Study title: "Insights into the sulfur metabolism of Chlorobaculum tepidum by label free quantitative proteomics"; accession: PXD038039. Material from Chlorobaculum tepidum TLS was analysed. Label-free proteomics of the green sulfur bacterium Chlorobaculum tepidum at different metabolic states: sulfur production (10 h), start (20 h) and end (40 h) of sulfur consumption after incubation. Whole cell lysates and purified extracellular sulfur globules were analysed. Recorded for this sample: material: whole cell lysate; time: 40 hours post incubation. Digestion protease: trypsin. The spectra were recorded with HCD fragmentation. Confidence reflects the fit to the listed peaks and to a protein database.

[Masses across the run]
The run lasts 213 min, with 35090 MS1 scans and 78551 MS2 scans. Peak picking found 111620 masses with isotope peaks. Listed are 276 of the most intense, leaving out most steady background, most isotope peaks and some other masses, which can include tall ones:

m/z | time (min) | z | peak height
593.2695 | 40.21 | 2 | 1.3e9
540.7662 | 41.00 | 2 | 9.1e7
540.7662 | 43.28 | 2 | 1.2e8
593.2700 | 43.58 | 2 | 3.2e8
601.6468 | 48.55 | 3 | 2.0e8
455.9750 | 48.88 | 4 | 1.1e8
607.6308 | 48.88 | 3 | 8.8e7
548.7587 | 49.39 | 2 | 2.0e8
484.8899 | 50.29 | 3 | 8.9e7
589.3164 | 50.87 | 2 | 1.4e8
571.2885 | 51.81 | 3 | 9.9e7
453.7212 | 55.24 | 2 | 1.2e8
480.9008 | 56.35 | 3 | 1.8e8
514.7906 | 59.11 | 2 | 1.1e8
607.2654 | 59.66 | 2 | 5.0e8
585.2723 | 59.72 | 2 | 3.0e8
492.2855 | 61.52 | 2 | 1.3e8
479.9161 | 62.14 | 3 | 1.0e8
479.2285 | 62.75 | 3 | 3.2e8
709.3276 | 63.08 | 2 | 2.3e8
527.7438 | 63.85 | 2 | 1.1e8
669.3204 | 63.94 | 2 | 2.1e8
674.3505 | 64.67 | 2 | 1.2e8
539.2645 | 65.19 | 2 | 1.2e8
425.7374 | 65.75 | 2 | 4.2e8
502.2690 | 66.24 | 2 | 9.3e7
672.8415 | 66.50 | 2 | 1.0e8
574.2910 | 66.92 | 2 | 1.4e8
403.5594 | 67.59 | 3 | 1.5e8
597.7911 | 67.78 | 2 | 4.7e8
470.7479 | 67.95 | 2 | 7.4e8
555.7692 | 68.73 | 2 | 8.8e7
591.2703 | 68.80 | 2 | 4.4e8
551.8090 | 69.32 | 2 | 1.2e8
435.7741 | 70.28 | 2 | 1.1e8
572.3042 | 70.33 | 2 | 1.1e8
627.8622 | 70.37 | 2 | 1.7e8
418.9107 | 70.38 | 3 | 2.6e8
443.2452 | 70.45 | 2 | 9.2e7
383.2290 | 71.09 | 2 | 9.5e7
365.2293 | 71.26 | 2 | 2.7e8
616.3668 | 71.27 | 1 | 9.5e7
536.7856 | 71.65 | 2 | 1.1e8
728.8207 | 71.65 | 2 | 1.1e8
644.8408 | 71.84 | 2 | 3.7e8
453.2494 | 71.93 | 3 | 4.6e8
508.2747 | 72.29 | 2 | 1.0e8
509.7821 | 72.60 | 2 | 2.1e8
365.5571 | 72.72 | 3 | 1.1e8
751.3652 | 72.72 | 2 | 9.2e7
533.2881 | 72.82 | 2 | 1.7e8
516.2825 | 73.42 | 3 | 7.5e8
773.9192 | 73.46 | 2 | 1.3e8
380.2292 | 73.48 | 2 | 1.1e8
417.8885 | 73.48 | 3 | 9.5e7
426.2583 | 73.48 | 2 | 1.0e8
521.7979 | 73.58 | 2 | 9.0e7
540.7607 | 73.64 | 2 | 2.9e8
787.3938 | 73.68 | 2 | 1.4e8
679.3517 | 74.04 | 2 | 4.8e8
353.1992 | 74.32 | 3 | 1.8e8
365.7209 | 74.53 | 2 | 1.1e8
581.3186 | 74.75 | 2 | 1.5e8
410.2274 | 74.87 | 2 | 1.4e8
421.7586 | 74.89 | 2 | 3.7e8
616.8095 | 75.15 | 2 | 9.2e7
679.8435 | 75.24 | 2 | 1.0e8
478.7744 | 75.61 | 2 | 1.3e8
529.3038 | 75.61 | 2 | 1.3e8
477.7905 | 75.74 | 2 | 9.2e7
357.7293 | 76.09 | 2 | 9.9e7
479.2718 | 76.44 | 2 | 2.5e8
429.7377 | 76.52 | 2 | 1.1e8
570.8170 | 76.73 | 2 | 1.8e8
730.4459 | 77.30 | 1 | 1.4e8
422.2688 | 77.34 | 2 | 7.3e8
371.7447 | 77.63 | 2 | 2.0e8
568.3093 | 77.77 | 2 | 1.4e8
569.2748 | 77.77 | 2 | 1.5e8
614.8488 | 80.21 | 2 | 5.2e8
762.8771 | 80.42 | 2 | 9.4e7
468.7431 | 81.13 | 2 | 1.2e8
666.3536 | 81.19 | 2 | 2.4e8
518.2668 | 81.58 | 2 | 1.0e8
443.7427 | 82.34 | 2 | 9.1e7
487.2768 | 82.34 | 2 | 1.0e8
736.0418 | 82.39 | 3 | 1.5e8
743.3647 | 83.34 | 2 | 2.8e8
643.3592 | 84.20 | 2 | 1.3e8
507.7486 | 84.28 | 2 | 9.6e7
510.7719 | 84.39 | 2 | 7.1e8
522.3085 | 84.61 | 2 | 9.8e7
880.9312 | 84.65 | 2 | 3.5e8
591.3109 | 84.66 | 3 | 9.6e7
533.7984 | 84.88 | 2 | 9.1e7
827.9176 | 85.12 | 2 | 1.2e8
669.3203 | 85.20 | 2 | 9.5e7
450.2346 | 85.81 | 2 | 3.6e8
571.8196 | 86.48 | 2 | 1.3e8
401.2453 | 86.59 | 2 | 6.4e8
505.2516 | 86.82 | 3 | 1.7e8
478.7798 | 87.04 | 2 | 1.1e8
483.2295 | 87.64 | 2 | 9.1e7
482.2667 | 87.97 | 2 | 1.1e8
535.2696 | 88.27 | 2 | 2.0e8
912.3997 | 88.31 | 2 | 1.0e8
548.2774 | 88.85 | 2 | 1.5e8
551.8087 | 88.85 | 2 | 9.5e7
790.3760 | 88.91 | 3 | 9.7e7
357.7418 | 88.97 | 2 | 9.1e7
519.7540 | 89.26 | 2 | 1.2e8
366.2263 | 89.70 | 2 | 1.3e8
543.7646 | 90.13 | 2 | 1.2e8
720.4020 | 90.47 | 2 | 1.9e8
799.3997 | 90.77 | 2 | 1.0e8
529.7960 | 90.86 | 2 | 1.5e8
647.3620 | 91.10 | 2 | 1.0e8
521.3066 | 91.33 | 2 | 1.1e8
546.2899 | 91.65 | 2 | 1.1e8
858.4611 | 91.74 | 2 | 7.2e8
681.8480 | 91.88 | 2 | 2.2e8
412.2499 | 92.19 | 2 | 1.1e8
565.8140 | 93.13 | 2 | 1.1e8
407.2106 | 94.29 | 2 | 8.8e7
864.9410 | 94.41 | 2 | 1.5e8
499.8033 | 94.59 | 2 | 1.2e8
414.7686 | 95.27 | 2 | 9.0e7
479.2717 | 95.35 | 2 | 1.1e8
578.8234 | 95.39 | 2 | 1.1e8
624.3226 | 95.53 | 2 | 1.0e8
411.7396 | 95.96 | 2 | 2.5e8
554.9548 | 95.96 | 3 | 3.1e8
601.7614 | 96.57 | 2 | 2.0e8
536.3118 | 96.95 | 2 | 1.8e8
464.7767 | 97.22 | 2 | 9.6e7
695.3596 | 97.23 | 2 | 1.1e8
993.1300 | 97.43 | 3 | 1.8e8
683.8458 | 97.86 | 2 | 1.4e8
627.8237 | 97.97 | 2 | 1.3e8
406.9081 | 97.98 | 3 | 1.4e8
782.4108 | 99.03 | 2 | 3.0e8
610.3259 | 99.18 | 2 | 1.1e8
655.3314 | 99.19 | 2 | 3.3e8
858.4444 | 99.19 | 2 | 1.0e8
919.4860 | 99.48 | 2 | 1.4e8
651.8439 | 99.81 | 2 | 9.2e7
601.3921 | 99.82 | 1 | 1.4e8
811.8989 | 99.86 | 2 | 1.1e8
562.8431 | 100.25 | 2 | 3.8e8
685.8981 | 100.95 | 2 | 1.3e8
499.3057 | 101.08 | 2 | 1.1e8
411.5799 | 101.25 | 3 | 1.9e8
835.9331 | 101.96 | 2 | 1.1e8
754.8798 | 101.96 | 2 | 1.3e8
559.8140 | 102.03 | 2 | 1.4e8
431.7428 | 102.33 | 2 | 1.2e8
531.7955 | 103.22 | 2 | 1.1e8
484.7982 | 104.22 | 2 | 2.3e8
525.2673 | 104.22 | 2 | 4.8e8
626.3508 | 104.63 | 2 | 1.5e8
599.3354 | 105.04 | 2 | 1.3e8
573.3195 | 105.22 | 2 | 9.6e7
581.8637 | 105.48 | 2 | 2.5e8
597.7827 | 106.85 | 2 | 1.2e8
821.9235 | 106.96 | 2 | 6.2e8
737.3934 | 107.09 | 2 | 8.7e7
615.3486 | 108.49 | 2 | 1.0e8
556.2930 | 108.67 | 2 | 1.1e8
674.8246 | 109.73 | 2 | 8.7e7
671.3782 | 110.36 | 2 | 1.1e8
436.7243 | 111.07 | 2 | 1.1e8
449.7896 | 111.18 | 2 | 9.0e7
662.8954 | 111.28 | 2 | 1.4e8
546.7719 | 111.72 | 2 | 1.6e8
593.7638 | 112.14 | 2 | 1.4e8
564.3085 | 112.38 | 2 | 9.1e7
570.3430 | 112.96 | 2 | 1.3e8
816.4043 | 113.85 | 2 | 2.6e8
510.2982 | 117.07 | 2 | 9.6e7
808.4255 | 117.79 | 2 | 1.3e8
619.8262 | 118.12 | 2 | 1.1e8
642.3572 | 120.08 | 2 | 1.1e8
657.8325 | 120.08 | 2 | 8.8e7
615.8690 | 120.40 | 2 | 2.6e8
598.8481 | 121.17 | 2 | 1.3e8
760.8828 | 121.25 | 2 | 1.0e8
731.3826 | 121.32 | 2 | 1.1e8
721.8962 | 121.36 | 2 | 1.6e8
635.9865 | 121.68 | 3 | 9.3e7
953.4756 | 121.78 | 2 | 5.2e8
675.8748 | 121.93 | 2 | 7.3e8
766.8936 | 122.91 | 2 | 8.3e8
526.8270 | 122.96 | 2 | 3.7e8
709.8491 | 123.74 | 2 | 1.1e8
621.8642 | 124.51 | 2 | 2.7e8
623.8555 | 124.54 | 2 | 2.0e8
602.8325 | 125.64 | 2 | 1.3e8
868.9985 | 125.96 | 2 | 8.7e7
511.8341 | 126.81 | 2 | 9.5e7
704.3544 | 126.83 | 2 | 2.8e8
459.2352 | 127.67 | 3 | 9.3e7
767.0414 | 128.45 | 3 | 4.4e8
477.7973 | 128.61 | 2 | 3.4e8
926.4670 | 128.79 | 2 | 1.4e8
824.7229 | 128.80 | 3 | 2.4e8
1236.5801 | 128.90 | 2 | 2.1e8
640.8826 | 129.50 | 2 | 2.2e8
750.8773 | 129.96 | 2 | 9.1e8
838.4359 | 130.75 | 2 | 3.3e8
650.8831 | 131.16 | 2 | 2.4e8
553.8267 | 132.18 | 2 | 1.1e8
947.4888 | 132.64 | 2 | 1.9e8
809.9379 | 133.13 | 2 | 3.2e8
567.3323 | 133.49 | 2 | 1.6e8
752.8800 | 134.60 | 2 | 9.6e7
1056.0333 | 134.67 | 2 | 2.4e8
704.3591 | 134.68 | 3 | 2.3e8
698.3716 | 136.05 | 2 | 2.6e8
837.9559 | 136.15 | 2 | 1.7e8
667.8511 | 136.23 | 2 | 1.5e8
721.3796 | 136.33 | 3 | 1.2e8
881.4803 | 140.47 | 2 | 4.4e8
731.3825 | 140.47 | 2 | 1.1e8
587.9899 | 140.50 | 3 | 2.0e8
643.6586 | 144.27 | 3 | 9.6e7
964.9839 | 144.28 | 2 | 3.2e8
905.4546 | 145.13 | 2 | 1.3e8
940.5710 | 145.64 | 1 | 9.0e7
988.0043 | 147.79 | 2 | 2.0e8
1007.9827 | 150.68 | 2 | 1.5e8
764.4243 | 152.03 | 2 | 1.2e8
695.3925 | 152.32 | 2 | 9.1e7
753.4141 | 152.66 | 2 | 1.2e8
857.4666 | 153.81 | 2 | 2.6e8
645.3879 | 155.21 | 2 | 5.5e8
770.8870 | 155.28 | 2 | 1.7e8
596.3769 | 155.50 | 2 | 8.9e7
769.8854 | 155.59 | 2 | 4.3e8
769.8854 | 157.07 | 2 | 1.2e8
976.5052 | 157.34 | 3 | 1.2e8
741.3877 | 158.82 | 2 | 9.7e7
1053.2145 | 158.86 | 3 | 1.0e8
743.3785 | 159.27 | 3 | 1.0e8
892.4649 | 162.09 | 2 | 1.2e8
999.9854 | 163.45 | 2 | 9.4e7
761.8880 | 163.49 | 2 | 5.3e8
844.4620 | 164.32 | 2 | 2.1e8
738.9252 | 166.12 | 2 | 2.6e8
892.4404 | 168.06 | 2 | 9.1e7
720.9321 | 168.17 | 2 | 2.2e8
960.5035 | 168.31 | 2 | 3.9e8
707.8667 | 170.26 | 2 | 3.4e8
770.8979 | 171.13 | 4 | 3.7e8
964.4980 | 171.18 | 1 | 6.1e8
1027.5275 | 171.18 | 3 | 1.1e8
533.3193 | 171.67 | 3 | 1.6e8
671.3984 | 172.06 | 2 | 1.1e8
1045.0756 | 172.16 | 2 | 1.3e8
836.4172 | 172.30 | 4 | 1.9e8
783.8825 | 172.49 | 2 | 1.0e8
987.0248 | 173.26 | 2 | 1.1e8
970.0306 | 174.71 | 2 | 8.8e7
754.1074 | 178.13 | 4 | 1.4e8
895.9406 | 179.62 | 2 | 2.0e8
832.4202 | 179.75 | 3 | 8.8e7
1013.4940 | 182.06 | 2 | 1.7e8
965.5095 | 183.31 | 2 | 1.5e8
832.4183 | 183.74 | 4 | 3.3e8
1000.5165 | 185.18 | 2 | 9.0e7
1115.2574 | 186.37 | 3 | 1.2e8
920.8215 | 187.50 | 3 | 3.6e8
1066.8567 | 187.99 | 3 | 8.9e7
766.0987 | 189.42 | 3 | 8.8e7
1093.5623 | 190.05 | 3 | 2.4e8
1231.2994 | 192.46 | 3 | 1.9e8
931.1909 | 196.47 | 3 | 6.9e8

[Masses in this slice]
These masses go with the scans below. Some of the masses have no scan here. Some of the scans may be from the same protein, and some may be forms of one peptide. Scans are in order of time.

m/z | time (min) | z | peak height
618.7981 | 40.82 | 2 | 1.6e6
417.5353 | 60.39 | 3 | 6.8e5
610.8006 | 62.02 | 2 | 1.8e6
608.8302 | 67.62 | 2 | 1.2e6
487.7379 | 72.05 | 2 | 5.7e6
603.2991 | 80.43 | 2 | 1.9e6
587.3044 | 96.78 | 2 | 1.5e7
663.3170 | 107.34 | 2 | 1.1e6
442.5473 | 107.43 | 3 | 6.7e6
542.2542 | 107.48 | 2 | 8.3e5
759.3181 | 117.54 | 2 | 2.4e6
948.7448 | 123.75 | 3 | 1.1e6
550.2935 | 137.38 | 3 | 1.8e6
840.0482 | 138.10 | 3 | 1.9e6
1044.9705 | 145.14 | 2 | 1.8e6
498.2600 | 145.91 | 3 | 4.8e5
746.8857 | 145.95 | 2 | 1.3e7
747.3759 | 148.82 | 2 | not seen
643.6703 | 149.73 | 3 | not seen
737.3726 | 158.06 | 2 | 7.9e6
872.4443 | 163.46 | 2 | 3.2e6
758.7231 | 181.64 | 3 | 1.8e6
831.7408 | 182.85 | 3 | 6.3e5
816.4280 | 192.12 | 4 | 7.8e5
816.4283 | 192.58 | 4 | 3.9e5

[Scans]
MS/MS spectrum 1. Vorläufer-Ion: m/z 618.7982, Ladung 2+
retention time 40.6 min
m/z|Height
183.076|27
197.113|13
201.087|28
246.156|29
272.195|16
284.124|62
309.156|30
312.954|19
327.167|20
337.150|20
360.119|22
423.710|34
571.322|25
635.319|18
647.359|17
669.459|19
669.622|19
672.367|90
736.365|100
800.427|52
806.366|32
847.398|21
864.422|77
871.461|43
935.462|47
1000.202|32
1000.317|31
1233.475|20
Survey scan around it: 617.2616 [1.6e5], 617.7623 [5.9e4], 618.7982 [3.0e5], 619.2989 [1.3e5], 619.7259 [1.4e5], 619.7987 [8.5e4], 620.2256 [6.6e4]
Proposed peptide: EATAQTM(ox)EIAR
Match probability: 99%
Next best: none in contention
Fragment assignments: 736.37 (y6); 672.37 (y6-CH4SO); 864.42 (y7); 284.12 (b3-H2O); 800.43 (y7-CH4SO); 935.46 (y8); 871.46 (y8-CH4SO); 423.71 (y7-H2O(2+)); 309.16 (y5-H2O(2+)); 246.16 (y2); 201.09 (b2); 183.08 (b2-H2O); 571.32 (y5-CH4SO); 847.40 (y7-NH3); 635.32 (y5)

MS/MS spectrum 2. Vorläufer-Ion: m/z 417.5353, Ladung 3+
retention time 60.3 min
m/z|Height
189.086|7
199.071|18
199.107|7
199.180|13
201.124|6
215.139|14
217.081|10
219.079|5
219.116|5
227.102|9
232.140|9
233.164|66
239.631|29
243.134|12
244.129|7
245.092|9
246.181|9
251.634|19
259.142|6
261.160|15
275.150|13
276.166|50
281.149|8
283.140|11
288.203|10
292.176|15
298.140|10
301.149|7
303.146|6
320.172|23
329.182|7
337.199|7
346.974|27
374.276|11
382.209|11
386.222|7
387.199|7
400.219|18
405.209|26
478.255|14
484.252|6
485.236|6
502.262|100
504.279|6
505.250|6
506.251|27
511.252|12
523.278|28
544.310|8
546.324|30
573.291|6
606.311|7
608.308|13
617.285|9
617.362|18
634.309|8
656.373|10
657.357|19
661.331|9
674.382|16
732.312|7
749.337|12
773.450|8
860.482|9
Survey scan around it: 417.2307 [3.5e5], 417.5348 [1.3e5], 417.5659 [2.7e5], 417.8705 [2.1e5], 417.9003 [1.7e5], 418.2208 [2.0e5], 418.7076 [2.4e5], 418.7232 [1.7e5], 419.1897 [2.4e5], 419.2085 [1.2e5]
Proposed peptide: RYWQDPETR
Match probability: 99%
Next best: none in contention
Fragment assignments: 502.26 (y4); 276.17 (y2); 506.25 (b3); 405.21 (y3); 320.17 (b2); 251.63 (y4(2+)); 292.18 (a2); 478.26 (a3); 749.34 (b5); 617.29 (y5); 634.31 (b4); 606.31 (a4); 732.31 (b5-NH3); 387.20 (y3-H2O); 303.15 (b2-NH3); 259.14 (y2-NH3); 485.24 (y4-NH3); 484.25 (y4-H2O)
Likely interfering peptide: FIESVQGDKVK (3+), giving 246.18 (y2); 261.16 (b2); 374.28 (y3); 546.32 (y5); 674.38 (y6); 773.45 (y7); 860.48 (y8)

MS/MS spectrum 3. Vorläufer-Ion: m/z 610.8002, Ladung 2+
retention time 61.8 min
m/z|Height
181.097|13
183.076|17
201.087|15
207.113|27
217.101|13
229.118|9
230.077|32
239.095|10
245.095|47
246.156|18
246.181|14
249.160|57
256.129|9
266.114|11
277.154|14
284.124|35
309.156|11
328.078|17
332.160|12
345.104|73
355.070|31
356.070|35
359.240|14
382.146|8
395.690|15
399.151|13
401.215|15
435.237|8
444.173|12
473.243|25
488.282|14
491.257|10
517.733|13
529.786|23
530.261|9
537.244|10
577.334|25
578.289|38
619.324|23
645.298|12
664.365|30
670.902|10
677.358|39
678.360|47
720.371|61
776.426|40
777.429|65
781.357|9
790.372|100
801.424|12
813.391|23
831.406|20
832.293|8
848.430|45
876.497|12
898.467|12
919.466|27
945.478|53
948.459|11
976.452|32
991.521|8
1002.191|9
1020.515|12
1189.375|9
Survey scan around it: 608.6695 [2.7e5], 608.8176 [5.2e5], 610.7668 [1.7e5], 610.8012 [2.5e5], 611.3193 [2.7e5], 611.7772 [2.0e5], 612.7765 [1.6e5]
Against scan 1, this peptide measures about 16.00 Da lighter. The peaks in common include that scan's b2 and y2. Moved by the same mass: that scan's y5 to 619.32, y6 to 720.37, y7 to 848.43, y8 to 919.47.
Proposed peptide: EATAQTMEIAR
Match probability: 99%
Next best: none in contention
Fragment assignments: 720.37 (y6); 848.43 (y7); 284.12 (b3-H2O); 919.47 (y8); 619.32 (y5); 831.41 (y7-NH3); 246.16 (y2); 183.08 (b2-H2O); 201.09 (b2); 359.24 (y3); 488.28 (y4); 1020.52 (y9)

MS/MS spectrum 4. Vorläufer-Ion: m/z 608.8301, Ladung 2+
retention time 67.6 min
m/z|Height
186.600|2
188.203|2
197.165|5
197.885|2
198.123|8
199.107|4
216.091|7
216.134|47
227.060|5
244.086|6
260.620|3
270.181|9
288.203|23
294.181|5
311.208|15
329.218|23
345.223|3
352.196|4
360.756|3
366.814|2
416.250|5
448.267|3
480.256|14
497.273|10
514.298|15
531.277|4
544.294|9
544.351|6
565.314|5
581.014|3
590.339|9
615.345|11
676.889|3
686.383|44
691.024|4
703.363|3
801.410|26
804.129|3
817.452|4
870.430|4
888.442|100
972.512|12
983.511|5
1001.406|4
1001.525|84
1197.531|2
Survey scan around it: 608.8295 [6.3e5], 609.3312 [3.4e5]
Proposed peptide: SKLSDATPELR
Match probability: 99%
Next best: none in contention
Fragment assignments: 888.44 (y8); 1001.53 (y9); 216.13 (b2); 686.38 (y6); 801.41 (y7); 288.20 (y2); 329.22 (b3); 514.30 (y4); 311.21 (b3-H2O); 615.35 (y5); 497.27 (y4-NH3); 198.12 (b2-H2O); 983.51 (y9-H2O); 416.25 (b4); 565.31 (y10(2+)); 531.28 (b5); 199.11 (b2-NH3); 870.43 (y8-H2O); 703.36 (b7)

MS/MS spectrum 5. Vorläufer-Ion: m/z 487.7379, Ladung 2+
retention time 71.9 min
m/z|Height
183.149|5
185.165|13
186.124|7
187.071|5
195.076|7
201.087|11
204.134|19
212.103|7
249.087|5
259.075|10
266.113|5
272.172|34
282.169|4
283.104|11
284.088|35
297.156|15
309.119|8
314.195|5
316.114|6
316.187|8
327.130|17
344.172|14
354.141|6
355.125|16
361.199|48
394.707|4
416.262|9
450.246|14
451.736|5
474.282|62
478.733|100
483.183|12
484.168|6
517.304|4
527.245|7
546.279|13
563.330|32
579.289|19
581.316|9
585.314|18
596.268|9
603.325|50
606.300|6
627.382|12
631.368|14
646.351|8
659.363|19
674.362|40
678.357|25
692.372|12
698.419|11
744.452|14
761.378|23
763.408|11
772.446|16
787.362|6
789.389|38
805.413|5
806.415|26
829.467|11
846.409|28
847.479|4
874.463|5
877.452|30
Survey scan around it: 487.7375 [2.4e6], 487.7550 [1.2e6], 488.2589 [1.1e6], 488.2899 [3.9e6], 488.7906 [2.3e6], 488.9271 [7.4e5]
Proposed peptide: QGDAELWR
Match probability: 99%
Next best: none in contention
Fragment assignments: 478.73 (p-H2O(2+)); 474.28 (y3); 603.33 (y4); 361.20 (y2); 674.36 (y5); 789.39 (y6); 284.09 (b3-NH3); 846.41 (y7); 585.31 (y4-H2O); 355.13 (b4-NH3); 344.17 (y2-NH3); 483.18 (b5-H2O); 201.09 (AE internal); 283.10 (b3-H2O); 596.27 (b6-H2O); 484.17 (b5-NH3); 354.14 (b4-H2O); 316.11 (DAE internal); 187.07 (DA internal)

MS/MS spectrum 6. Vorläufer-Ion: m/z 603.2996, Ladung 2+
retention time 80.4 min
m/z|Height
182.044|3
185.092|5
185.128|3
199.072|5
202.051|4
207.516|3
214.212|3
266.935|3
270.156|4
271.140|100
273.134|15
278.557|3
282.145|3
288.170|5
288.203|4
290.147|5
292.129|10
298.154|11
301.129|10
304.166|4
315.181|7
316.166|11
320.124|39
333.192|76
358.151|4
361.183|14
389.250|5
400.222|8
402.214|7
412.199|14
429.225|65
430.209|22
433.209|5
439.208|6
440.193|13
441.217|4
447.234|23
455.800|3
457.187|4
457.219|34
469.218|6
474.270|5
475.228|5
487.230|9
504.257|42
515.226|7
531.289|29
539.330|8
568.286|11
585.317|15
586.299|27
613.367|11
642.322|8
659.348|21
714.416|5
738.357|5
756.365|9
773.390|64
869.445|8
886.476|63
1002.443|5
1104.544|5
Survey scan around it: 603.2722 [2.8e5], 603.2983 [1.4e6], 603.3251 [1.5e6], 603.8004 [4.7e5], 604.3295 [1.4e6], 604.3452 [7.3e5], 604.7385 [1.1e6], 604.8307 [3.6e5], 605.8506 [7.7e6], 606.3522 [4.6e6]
Proposed peptide: TW(diox)LNQGLADR
Match probability: 90%
Next best: none in contention
Fragment assignments: 773.39 (y7); 886.48 (y8); 320.12 (b2); 531.29 (y5); 659.35 (y6); 361.18 (y3); 292.13 (a2); 756.37 (y7-NH3); 869.45 (y8-NH3); 642.32 (y6-NH3); 433.21 (b3); 1104.54 (y9); 474.27 (y4); 290.15 (y2)

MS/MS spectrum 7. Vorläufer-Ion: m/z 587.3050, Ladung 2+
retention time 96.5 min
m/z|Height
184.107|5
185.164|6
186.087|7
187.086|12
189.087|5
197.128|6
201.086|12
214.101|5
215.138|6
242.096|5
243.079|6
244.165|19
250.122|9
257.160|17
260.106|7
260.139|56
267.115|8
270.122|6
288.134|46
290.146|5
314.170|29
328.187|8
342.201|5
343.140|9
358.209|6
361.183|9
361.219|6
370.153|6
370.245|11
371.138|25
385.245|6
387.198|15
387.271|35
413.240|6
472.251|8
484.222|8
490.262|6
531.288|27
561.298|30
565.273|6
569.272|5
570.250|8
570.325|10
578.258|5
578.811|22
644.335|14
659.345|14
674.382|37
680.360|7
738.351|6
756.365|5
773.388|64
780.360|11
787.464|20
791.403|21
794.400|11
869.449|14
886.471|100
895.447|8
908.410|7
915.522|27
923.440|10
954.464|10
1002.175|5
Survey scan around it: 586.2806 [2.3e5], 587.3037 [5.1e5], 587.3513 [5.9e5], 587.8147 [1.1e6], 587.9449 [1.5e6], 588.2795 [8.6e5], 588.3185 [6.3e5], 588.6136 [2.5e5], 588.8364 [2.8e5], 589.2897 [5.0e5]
Against scan 6, the neutral mass is about 31.99 Da lighter. The peaks in common include that scan's y2, y3, y5, y6, y7 and y8. Shifted by that mass: scan 6's b2 to 288.13.
Proposed peptide: TWLNQGLADR
Match probability: 99%
Next best: none in contention
Fragment assignments: 886.47 (y8); 773.39 (y7); 260.14 (a2); 288.13 (b2); 531.29 (y5); 387.20 (y7(2+)); 869.45 (y8-NH3); 659.35 (y6); 361.18 (y3); 270.12 (b2-H2O); 290.15 (y2); 756.37 (y7-NH3)
Likely interfering peptide: QMQILAESVR (2+), giving 260.11 (b2); 361.22 (y3); 490.26 (y4); 561.30 (y5); 674.38 (y6); 787.46 (y7); 915.52 (y8)

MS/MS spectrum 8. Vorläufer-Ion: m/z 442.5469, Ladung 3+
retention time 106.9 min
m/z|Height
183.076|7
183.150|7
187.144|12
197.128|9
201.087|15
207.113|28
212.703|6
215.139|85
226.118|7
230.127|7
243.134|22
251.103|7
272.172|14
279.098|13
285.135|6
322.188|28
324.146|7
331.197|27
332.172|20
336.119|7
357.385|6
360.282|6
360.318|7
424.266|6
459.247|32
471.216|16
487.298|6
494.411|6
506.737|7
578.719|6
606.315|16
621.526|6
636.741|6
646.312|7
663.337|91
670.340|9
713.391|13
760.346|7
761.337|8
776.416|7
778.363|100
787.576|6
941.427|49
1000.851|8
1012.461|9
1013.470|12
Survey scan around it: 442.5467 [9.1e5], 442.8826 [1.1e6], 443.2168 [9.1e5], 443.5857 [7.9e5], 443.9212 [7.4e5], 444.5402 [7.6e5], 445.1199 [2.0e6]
Proposed peptide: LEAAYDGFHFR
Match probability: 99%
Next best: none in contention
Fragment assignments: 778.36 (y6); 663.34 (y5); 215.14 (a2); 941.43 (y7); 459.25 (y3); 322.19 (y2); 243.13 (b2); 332.17 (y5(2+)); 606.32 (y4); 471.22 (y7(2+)); 201.09 (EA internal); 279.10 (YD internal); 1012.46 (y8); 761.34 (y6-NH3); 506.74 (y8(2+)); 183.08 (EA-H2O internal); 251.10 (YD-CO internal); 336.12 (YDG internal); 760.35 (y6-H2O); 230.13 (y3(2+)); 646.31 (y5-NH3); 285.14 (FH internal)

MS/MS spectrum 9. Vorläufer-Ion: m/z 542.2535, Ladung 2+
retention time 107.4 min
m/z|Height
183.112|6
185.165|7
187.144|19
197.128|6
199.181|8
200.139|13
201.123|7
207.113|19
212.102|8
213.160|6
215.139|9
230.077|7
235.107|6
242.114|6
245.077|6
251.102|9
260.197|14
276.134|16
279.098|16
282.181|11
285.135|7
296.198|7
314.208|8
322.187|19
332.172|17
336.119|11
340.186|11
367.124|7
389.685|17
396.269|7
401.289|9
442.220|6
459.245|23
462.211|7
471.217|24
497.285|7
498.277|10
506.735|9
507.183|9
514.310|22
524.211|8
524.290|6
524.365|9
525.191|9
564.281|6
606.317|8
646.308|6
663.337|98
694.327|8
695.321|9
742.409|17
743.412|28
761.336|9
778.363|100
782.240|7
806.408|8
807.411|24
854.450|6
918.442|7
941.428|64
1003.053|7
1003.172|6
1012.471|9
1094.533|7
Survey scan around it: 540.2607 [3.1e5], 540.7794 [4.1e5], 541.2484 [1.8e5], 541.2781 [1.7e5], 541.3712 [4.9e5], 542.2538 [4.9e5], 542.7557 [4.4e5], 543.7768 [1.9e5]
Against scan 8, the neutral mass is about 242.13 Da lighter. Recurring here: that scan's y4, y5, y5(2+), y6, y7, y7(2+), y8 and y8(2+).
Proposed peptide: AAYDGFHFR
Match probability: 99%
Next best: none in contention
Fragment assignments: 778.36 (y6); 663.34 (y5); 941.43 (y7); 471.22 (y7(2+)); 459.25 (y3); 207.11 (AY-CO internal); 322.19 (y2); 389.69 (y6(2+)); 332.17 (y5(2+)); 279.10 (YD internal); 336.12 (YDG internal); 506.74 (y8(2+)); 761.34 (y6-NH3); 1012.47 (y8); 251.10 (YD-CO internal); 606.32 (y4); 462.21 (y7-H2O(2+)); 285.14 (FH internal); 235.11 (AY internal); 646.31 (y5-NH3); 442.22 (y3-NH3)

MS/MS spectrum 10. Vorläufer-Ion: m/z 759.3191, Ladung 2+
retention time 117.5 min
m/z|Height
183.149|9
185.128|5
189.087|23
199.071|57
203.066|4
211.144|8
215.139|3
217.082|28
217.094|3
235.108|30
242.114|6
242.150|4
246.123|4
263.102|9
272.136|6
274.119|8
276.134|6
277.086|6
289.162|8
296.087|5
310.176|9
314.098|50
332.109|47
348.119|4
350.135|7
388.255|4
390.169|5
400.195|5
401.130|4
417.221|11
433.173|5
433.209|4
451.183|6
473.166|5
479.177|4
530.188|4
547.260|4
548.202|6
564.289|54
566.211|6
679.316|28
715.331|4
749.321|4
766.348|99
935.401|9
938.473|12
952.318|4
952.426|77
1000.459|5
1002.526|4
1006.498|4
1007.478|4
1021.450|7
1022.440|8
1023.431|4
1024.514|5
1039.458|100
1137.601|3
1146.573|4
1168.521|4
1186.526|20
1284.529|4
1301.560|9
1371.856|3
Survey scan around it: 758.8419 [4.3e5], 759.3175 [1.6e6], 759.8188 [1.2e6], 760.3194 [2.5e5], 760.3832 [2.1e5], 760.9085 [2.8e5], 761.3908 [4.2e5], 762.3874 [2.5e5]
Proposed peptide: DTDFSWSDFQNR
Match probability: 99%
Next best: none in contention
Fragment assignments: 1039.46 (y8); 766.35 (y6); 952.43 (y7); 199.07 (b2-H2O); 564.29 (y4); 314.10 (b3-H2O); 332.11 (b3); 235.11 (FS internal); 679.32 (y5); 217.08 (b2); 189.09 (a2); 1186.53 (y9); 417.22 (y3); 263.10 (DF internal); 935.40 (y7-NH3); 1301.56 (y10); 1022.44 (y8-NH3); 289.16 (y2); 274.12 (SW internal); 1021.45 (y8-H2O); 350.14 (DFS internal); 272.14 (y2-NH3); 276.13 (FQ internal); 451.18 (a4); 566.21 (b5); 548.20 (b5-H2O); 400.20 (y3-NH3); 749.32 (y6-NH3); 479.18 (b4); 246.12 (SW-CO internal); 1168.52 (y9-H2O); 547.26 (y4-NH3); 1284.53 (y10-NH3); 203.07 (SD internal)

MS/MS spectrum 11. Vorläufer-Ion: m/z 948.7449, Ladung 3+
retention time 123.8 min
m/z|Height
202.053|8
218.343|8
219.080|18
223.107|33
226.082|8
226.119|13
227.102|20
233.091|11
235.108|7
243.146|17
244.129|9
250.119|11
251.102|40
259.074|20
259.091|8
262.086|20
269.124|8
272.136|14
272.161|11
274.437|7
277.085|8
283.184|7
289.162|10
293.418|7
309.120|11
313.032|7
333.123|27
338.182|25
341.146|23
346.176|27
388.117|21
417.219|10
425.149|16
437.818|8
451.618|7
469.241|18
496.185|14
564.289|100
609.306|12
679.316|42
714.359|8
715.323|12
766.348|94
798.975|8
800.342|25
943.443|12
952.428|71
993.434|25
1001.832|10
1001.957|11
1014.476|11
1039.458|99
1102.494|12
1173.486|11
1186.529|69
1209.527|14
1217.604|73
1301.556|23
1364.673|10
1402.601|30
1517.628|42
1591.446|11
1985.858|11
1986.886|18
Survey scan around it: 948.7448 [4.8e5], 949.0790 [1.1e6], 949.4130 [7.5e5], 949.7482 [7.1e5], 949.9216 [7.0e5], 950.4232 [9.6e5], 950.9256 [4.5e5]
Relative to scan 10, the neutral mass is about 1326.59 Da heavier. Shared peaks include that scan's y3, y4, y5, y6, y7, y8, y9 and y10.
Proposed peptide: YSIAM(ox)NYPENKDTDFSWSDFQNR
Match probability: 99%
Next best: none in contention
Fragment assignments: 564.29 (y4); 1039.46 (y8); 766.35 (y6); 952.43 (y7); 1186.53 (y9); 679.32 (y5); 1517.63 (y12); 251.10 (b2); 223.11 (a2); 1402.60 (y11); 333.12 (AM(ox)N internal); 346.18 (b3-H2O); 993.43 (y16(2+)); 1301.56 (y10); 341.15 (PEN internal); 262.09 (M(ox)N internal); 227.10 (PE internal); 469.24 (PENK internal); 219.08 (AM(ox) internal); 243.15 (NK internal); 425.15 (M(ox)NY internal); 272.14 (y2-NH3); 496.19 (AM(ox)NY internal); 1985.86 (y16); 272.16 (SIA internal); 233.09 (b2-H2O); 289.16 (y2); 417.22 (y3); 244.13 (KD internal); 235.11 (FS internal)

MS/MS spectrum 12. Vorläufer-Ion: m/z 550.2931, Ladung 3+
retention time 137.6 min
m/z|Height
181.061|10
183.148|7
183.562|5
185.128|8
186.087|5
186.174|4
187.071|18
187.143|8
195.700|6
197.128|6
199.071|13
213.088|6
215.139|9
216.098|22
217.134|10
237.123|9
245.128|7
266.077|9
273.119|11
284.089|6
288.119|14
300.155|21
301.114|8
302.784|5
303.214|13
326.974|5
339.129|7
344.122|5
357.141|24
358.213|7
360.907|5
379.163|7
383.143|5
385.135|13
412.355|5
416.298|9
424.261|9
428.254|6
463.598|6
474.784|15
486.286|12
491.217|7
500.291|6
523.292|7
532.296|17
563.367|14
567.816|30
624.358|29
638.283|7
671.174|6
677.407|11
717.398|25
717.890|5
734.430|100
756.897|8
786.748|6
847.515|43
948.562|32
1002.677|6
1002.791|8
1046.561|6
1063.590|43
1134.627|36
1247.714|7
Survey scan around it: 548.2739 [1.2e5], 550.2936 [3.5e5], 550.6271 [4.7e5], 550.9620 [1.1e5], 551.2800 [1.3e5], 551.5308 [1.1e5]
Proposed peptide: TNGELADTLGNFIKR
Match probability: 99%
Next best: none in contention
Fragment assignments: 734.43 (y6); 1063.59 (y9); 847.52 (y7); 1134.63 (y10); 948.56 (y8); 567.82 (y10(2+)); 624.36 (y11(2+)); 717.40 (y13(2+)); 216.10 (b2); 300.16 (GEL internal); 187.07 (GE internal); 532.30 (y9(2+)); 474.78 (y8(2+)); 288.12 (ADT internal); 563.37 (y4); 199.07 (b2-NH3); 385.14 (b4-NH3); 303.21 (y2); 677.41 (y5); 273.12 (b3); 215.14 (TL internal); 416.30 (y3); 424.26 (y7(2+)); 301.11 (NGE internal); 187.14 (TL-CO internal); 185.13 (LA internal); 1247.71 (y11); 523.29 (y9-H2O(2+)); 1046.56 (y9-NH3); 197.13 (TL-H2O internal)

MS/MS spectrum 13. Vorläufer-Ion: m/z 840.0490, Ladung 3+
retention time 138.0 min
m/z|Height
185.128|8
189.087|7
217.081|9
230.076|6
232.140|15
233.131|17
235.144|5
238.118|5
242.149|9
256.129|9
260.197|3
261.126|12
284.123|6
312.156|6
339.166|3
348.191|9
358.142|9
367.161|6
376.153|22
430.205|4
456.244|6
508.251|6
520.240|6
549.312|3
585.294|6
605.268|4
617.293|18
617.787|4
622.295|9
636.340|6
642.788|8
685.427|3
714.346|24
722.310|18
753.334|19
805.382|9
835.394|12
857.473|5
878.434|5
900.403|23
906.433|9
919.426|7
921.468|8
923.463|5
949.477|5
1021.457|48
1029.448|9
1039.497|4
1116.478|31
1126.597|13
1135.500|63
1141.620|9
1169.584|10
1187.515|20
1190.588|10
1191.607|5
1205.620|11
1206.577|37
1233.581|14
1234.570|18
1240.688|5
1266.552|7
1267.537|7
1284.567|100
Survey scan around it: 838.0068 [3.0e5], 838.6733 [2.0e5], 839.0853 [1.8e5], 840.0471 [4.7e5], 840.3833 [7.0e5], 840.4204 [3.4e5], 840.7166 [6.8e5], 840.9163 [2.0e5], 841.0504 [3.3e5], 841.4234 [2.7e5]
Proposed peptide: SEGRYELADNVPASEFMNFEGR
Match probability: 99%
Next best: none in contention
Fragment assignments: 1284.57 (y11); 1135.50 (b10); 1021.46 (b9); 1206.58 (a11); 1116.48 (y9); 900.40 (y7); 1187.52 (y10); 753.33 (y6); 1234.57 (b11); 722.31 (b6); 232.14 (y2); 835.39 (b7); 906.43 (b8); 1029.45 (y8); 622.30 (y5); 217.08 (b2); 256.13 (PAS internal); 185.13 (LA internal); 642.79 (y11(2+)); 189.09 (a2); 1267.54 (y11-NH3); 1266.55 (y11-H2O); 508.25 (y4); 230.08 (DN internal); 238.12 (PAS-H2O internal); 878.43 (a8); 605.27 (y5-NH3); 430.21 (b4); 617.79 (b11(2+))
Likely interfering peptide: M(ox)IDVGGGIGDISAAM(ox)LK (2+), giving 260.20 (y2); 261.13 (b2); 376.15 (b3); 636.34 (y6); 921.47 (y9); 1205.62 (y13)

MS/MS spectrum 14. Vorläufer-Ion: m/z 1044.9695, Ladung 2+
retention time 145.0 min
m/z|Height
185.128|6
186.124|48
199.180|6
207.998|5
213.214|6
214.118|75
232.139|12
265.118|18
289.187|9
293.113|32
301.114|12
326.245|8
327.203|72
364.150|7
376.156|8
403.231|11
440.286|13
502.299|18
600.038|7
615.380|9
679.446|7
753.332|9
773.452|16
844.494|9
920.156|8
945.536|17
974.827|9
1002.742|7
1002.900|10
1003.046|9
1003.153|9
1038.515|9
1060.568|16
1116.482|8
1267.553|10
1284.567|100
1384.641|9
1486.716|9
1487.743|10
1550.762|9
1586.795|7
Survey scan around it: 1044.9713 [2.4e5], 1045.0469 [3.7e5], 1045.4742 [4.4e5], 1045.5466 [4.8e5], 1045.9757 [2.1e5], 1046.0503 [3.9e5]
Relative to scan 13, this peptide measures about 429.20 Da lighter. Shared peaks include that scan's y2, y6, y9 and y11. Shifted by that mass: scan 13's b6 to 293.11 (b2 here).
Proposed peptide: YELADNVPASEFMNFEGR
Match probability: 90%
Next best: none in contention
Fragment assignments: 1284.57 (y11); 293.11 (b2); 265.12 (a2); 301.11 (ADN internal); 232.14 (y2); 1267.55 (y11-NH3); 753.33 (y6); 1116.48 (y9); 364.15 (SEF internal)

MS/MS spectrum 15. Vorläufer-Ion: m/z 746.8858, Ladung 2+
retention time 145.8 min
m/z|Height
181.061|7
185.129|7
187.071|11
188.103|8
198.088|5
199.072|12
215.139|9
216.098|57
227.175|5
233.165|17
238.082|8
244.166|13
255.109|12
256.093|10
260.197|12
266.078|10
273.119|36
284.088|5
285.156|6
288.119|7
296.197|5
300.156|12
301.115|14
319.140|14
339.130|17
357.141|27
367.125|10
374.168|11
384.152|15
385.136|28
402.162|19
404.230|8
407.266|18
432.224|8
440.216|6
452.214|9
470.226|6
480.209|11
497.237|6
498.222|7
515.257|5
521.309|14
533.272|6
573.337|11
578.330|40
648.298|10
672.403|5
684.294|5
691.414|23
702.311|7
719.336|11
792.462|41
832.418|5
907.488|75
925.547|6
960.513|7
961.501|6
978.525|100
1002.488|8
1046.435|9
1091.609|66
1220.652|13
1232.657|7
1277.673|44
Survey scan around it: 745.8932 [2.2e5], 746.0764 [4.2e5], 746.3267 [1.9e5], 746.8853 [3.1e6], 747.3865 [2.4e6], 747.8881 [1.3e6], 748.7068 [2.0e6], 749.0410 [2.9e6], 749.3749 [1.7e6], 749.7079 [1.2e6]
Against scan 12, this peptide measures about 156.10 Da lighter. The peaks in common include that scan's b2 and b3. Shifted by that mass: that scan's y3 to 260.20 (y2 here), y4 to 407.27 (y3 here), y5 to 521.31 (y4 here), y6 to 578.33 (y5 here), y7 to 691.41 (y6 here).
Proposed peptide: TNGELADTLGNFIK
Match probability: 99%
Next best: none in contention
Fragment assignments: 978.53 (y9); 907.49 (y8); 1091.61 (y10); 216.10 (b2); 1277.67 (y12); 792.46 (y7); 578.33 (y5); 273.12 (b3); 385.14 (b4-NH3); 691.41 (y6); 402.16 (b4); 407.27 (y3); 384.15 (b4-H2O); 521.31 (y4); 301.12 (NGE internal); 319.14 (GNF internal); 1220.65 (y11); 300.16 (GEL internal); 199.07 (b2-NH3); 255.11 (b3-H2O); 260.20 (y2); 187.07 (GE internal); 374.17 (a4); 256.09 (b3-NH3); 215.14 (TL internal); 188.10 (a2); 432.22 (LGNF internal); 498.22 (b5-NH3); 288.12 (ADT internal); 185.13 (LA internal); 960.51 (y9-H2O); 497.24 (b5-H2O); 285.16 (LGN internal); 961.50 (y9-NH3); 198.09 (b2-H2O)

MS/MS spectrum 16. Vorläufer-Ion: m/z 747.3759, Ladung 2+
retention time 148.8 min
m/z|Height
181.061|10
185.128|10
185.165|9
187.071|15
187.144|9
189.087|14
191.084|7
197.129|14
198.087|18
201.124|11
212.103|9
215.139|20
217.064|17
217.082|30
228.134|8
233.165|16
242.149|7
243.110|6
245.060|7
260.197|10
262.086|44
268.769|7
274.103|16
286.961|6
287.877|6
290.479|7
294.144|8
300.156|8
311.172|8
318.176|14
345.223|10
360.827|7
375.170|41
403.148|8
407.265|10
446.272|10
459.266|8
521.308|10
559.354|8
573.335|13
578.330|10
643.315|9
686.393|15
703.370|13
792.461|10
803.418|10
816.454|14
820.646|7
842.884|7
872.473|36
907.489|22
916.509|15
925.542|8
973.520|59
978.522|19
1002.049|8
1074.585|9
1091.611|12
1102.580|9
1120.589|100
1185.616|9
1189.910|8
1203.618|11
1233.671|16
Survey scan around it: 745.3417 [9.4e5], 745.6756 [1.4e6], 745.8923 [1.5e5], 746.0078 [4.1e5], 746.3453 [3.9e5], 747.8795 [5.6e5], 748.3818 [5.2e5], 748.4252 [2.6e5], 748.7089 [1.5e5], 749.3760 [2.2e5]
Compared with scan 15, this peptide measures about 0.98 Da heavier. The peaks in common include that scan's y2, y3, y4, y5, y7, y8, y9 and y10. Shifted by that mass: that scan's b2 to 217.08, b3 to 274.10, b4 to 403.15.
Proposed peptide: TN(deam)GELADTLGNFIK
Match probability: 98%
Next best: none in contention
Fragment assignments: 217.08 (b2); 907.49 (y8); 978.52 (y9); 274.10 (b3); 189.09 (a2); 1091.61 (y10); 1203.62 (y11-NH3); 578.33 (y5); 792.46 (y7); 407.27 (y3); 260.20 (y2); 521.31 (y4); 1074.59 (y10-NH3); 403.15 (b4); 300.16 (GEL internal)

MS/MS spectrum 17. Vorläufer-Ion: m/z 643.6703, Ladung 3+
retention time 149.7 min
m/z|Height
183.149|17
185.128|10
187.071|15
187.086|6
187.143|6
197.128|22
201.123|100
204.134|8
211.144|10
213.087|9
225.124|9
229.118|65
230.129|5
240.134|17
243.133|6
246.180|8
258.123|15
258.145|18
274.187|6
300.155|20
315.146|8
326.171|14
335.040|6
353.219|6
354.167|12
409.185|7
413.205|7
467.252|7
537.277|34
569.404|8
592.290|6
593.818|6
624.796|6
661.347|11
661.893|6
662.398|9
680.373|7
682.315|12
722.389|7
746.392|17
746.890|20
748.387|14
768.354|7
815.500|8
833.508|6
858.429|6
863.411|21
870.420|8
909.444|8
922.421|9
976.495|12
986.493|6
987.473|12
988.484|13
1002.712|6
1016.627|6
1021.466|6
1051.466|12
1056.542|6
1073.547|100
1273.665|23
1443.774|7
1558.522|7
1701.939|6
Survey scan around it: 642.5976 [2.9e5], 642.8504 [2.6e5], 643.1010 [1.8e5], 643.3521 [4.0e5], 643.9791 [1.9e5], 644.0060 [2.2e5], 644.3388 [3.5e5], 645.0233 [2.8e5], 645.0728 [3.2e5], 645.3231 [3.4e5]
Proposed peptide: DLAWGISLPLDSEEAKGK
Match probability: 99%
Next best: none in contention
Fragment assignments: 201.12 (a2); 1073.55 (y10); 229.12 (b2); 537.28 (y10(2+)); 1273.67 (y12); 863.41 (y8); 300.16 (b3); 258.15 (y5-NH3(2+)); 183.15 (LP-CO internal); 258.12 (AW internal); 326.17 (PLD internal); 748.39 (y7); 976.50 (y9); 661.35 (y6); 211.14 (LP internal); 185.13 (LA internal); 204.13 (y2); 315.15 (AWG internal); 1443.77 (y14); 413.21 (PLDS internal); 722.39 (y14(2+)); 593.82 (y11(2+)); 230.13 (AW-CO internal)

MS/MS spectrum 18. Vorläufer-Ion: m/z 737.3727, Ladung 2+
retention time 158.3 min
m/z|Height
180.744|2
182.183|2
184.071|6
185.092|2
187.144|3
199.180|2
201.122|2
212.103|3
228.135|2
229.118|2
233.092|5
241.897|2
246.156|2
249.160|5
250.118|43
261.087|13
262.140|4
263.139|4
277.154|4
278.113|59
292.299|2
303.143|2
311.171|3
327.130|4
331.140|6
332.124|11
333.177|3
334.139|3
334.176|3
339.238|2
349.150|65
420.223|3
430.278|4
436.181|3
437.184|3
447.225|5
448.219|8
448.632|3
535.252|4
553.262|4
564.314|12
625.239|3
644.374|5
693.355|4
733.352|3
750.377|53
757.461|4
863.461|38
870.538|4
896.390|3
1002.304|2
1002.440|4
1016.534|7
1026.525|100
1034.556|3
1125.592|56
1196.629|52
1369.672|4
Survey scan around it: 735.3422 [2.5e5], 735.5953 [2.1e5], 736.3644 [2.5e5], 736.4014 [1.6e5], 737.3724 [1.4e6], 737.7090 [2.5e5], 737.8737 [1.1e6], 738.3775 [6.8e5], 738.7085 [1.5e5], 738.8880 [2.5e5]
Proposed peptide: NYAVYLGEFLER
Match probability: 99%
Next best: none in contention
Fragment assignments: 1026.53 (y8); 349.15 (b3); 278.11 (b2); 1125.59 (y9); 750.38 (y6); 1196.63 (y10); 250.12 (a2); 863.46 (y7); 261.09 (b2-NH3); 564.31 (y4); 332.12 (b3-NH3); 448.22 (b4); 331.14 (b3-H2O); 447.23 (LGEF internal); 249.16 (YL-CO internal); 693.36 (y5); 277.15 (YL internal); 263.14 (VY internal); 334.18 (YAV internal); 334.14 (GEF internal); 420.22 (a4); 733.35 (y6-NH3)

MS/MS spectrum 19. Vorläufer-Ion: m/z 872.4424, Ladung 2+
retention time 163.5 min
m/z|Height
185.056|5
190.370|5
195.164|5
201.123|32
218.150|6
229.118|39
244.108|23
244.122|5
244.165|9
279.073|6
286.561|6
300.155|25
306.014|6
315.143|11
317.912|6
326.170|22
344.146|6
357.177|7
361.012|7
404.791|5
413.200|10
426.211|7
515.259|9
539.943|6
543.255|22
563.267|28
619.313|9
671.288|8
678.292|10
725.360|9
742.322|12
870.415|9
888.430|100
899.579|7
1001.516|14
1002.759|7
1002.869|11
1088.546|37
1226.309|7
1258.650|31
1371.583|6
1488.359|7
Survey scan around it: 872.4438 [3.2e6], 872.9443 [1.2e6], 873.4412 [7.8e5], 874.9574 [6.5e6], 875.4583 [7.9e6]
Compared with scan 17, this peptide measures about 185.12 Da lighter. Shared peaks include scan 17's b2 and b3. Moved by the same mass: scan 17's y7 to 563.27 (y5 here), y8 to 678.29 (y6 here), y10 to 888.43 (y8 here), y12 to 1088.55 (y10 here), y14 to 1258.65 (y12 here).
Proposed peptide: DLAWGISLPLDSEEAK
Match probability: 99%
Next best: none in contention
Fragment assignments: 888.43 (y8); 229.12 (b2); 1088.55 (y10); 201.12 (a2); 1258.65 (y12); 563.27 (y5); 300.16 (b3); 244.11 (WG internal); 543.26 (b5); 326.17 (PLD internal); 1001.52 (y9); 315.14 (AWG internal); 413.20 (PLDS internal); 678.29 (y6); 515.26 (a5); 725.36 (b7-H2O); 870.42 (y8-H2O); 671.29 (PLDSEE internal); 218.15 (y2)

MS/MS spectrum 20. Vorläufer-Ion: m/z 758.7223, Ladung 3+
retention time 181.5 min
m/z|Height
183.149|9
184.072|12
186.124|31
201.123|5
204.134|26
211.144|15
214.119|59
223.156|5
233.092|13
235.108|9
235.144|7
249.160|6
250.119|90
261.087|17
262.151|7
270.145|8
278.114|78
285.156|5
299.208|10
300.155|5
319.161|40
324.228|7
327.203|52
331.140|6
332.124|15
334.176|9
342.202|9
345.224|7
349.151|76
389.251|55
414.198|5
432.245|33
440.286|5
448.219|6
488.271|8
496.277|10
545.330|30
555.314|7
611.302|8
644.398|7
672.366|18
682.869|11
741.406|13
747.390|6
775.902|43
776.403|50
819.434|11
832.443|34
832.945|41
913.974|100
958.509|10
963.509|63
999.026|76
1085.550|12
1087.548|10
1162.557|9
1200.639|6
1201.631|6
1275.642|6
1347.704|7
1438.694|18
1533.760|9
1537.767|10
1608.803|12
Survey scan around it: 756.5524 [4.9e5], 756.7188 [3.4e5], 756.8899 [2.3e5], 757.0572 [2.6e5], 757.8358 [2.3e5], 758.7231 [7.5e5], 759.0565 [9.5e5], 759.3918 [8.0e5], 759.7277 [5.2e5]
Relative to scan 18, the neutral mass is about 800.41 Da heavier. Shared peaks include scan 18's b2, b3 and b4.
Proposed peptide: NYAVYLGEFLERFPADTLR
Match probability: 99%
Next best: none in contention
Fragment assignments: 913.97 (y15(2+)); 250.12 (a2); 278.11 (b2); 999.03 (y17(2+)); 349.15 (b3); 963.51 (y16(2+)); 389.25 (y3); 776.40 (y13(2+) 13C); 775.90 (y13(2+)); 832.95 (y14(2+) 13C); 832.44 (y14(2+)); 186.12 (y3-H2O(2+)); 672.37 (y6); 1438.69 (b12-NH3); 261.09 (b2-NH3); 332.12 (b3-NH3); 682.87 (y11(2+)); 819.43 (y7); 1087.55 (y9-NH3); 958.51 (y8-NH3); 235.11 (YA internal); 334.18 (YAV internal); 1533.76 (y13-NH3); 488.27 (y8(2+)); 1347.70 (y11-NH3); 747.39 (y12(2+)); 331.14 (b3-H2O); 448.22 (b4); 1200.64 (y10-NH3); 300.16 (LGE internal)

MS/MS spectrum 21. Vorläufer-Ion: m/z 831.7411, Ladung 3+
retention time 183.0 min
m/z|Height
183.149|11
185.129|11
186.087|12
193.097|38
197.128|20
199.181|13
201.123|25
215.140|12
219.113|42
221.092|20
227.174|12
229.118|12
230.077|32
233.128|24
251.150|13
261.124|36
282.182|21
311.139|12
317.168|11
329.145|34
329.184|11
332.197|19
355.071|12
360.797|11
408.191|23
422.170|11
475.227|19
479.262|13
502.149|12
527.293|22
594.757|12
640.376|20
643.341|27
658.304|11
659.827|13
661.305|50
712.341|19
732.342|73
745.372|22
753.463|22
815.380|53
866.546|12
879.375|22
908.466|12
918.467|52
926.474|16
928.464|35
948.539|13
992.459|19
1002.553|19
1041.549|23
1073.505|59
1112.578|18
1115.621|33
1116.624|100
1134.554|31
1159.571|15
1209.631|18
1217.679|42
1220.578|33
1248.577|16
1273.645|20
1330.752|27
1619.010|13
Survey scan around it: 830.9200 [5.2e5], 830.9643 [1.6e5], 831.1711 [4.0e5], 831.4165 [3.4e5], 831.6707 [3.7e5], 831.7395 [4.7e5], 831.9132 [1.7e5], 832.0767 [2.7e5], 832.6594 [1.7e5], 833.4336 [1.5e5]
Proposed peptide: DNVVFHTLM(ox)FPAILM(ox)AWNEGR
Match probability: 99%
Next best: none in contention
Fragment assignments: 732.34 (y6); 1073.51 (b9); 815.38 (y7-CH4SO); 661.31 (y5); 928.46 (y8-CH4SO); 329.15 (b3); 1220.58 (b10); 230.08 (b2); 1041.55 (y9-CH4SO); 879.38 (y7); 282.18 (PAI internal); 1273.65 (y11); 712.34 (b6); 992.46 (y8); 475.23 (y4); 1112.58 (y10-CH4SO); 1209.63 (y11-CH4SO); 926.47 (b8); 908.47 (b8-H2O); 311.14 (b3-H2O)

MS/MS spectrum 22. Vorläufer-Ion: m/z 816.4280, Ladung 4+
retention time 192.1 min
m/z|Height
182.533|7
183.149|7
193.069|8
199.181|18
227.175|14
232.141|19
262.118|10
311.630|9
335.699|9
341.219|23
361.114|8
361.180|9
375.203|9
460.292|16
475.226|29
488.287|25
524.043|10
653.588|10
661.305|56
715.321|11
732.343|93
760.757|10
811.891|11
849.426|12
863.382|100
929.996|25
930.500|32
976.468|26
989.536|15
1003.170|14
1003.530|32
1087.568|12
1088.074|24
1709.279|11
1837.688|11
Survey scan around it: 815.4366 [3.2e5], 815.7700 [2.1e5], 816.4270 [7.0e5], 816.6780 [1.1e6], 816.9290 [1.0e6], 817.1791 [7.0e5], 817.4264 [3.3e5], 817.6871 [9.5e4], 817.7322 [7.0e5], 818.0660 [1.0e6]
Against scan 21, the neutral mass is about 769.48 Da heavier. The peaks in common include that scan's y4, y5 and y6.
Proposed peptide: IINFIGKDNVVFHTLM(ox)FPAILMAWNEGR
Match probability: 90%
Next best: none in contention
Fragment assignments: 863.38 (y7); 732.34 (y6); 661.31 (y5); 1003.53 (b17(2+)); 930.50 (b16(2+) 13C); 475.23 (y4); 976.47 (y8); 488.29 (b4); 930.00 (b16(2+)); 1088.07 (b19(2+) 13C); 341.22 (b3); 232.14 (y2); 199.18 (a2); 460.29 (a4); 227.18 (b2); 1087.57 (b19(2+)); 715.32 (y6-NH3); 262.12 (NF internal); 361.18 (y3); 375.20 (INF internal)

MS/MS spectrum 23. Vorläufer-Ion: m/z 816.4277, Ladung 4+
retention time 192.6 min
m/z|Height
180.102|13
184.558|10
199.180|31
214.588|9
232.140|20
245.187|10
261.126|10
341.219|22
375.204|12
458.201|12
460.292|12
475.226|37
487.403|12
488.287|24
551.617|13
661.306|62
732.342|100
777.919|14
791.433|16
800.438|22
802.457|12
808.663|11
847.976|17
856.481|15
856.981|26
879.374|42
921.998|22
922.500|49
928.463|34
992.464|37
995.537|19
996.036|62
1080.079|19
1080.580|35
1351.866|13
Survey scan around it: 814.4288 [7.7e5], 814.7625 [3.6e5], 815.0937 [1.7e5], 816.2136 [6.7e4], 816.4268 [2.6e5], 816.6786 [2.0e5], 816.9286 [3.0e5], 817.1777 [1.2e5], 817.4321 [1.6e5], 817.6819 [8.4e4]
Same precursor as scan 22. A modification may sit on another residue here, which would move the fragments between the two sites. Shared peaks include scan 22's b3, b4, y2, y4, y5 and y6.
Proposed peptide: IINFIGKDNVVFHTLMFPAILM(ox)AWNEGR
Match probability: 90%
Next best: none in contention
Fragment assignments: 732.34 (y6); 661.31 (y5); 879.37 (y7); 992.46 (y8); 475.23 (y4); 928.46 (y8-CH4SO); 199.18 (a2); 856.98 (b15(2+) 13C); 488.29 (b4); 341.22 (b3); 922.00 (b16(2+)); 232.14 (y2); 995.54 (b17(2+)); 856.48 (b15(2+)); 458.20 (y4-NH3); 460.29 (a4); 375.20 (INF internal); 261.13 (LM(ox) internal)

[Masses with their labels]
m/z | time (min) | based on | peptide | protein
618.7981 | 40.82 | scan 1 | EATAQTM(ox)EIAR | metG
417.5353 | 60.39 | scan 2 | RYWQDPETR | metG
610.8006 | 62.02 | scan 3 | EATAQTMEIAR | metG
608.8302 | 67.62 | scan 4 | SKLSDATPELR | metG
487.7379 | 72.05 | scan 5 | QGDAELWR | metG
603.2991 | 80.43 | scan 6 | TW(diox)LNQGLADR | metG
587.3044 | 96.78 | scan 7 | TWLNQGLADR | metG
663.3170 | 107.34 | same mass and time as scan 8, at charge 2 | LEAAYDGFHFR | metG
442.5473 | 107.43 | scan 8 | LEAAYDGFHFR | metG
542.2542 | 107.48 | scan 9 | AAYDGFHFR | metG
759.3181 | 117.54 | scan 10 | DTDFSWSDFQNR | metG
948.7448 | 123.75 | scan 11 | YSIAM(ox)NYPENKDTDFSWSDFQNR | metG
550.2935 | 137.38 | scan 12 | TNGELADTLGNFIKR | metG
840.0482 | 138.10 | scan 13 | SEGRYELADNVPASEFMNFEGR | metG
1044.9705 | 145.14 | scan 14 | YELADNVPASEFMNFEGR | metG
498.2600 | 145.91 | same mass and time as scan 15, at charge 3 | TNGELADTLGNFIK | metG
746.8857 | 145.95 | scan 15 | TNGELADTLGNFIK | metG
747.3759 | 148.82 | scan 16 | TN(deam)GELADTLGNFIK | metG
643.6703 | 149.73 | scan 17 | DLAWGISLPLDSEEAKGK | metG
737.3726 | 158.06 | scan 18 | NYAVYLGEFLER | metG
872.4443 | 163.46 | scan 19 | DLAWGISLPLDSEEAK | metG
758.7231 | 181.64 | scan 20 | NYAVYLGEFLERFPADTLR | metG
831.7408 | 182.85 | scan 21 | DNVVFHTLM(ox)FPAILM(ox)AWNEGR | metG
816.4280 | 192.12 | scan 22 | IINFIGKDNVVFHTLM(ox)FPAILMAWNEGR | metG
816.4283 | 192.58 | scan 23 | IINFIGKDNVVFHTLMFPAILM(ox)AWNEGR | metG

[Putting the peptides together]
- Scans 1, 2, 3, 4, 5, 6, 7, 8, 9, 10, 11, 12, 13, 14, 15, 16, 17, 18, 19, 20, 21, 22 and 23: 19 peptides of Methionine--tRNA ligase (metG, P59077). These scans cover residues 177-187, 224-233, 238-255, 278-344, 351-407 and 443-464 of its 703 residues.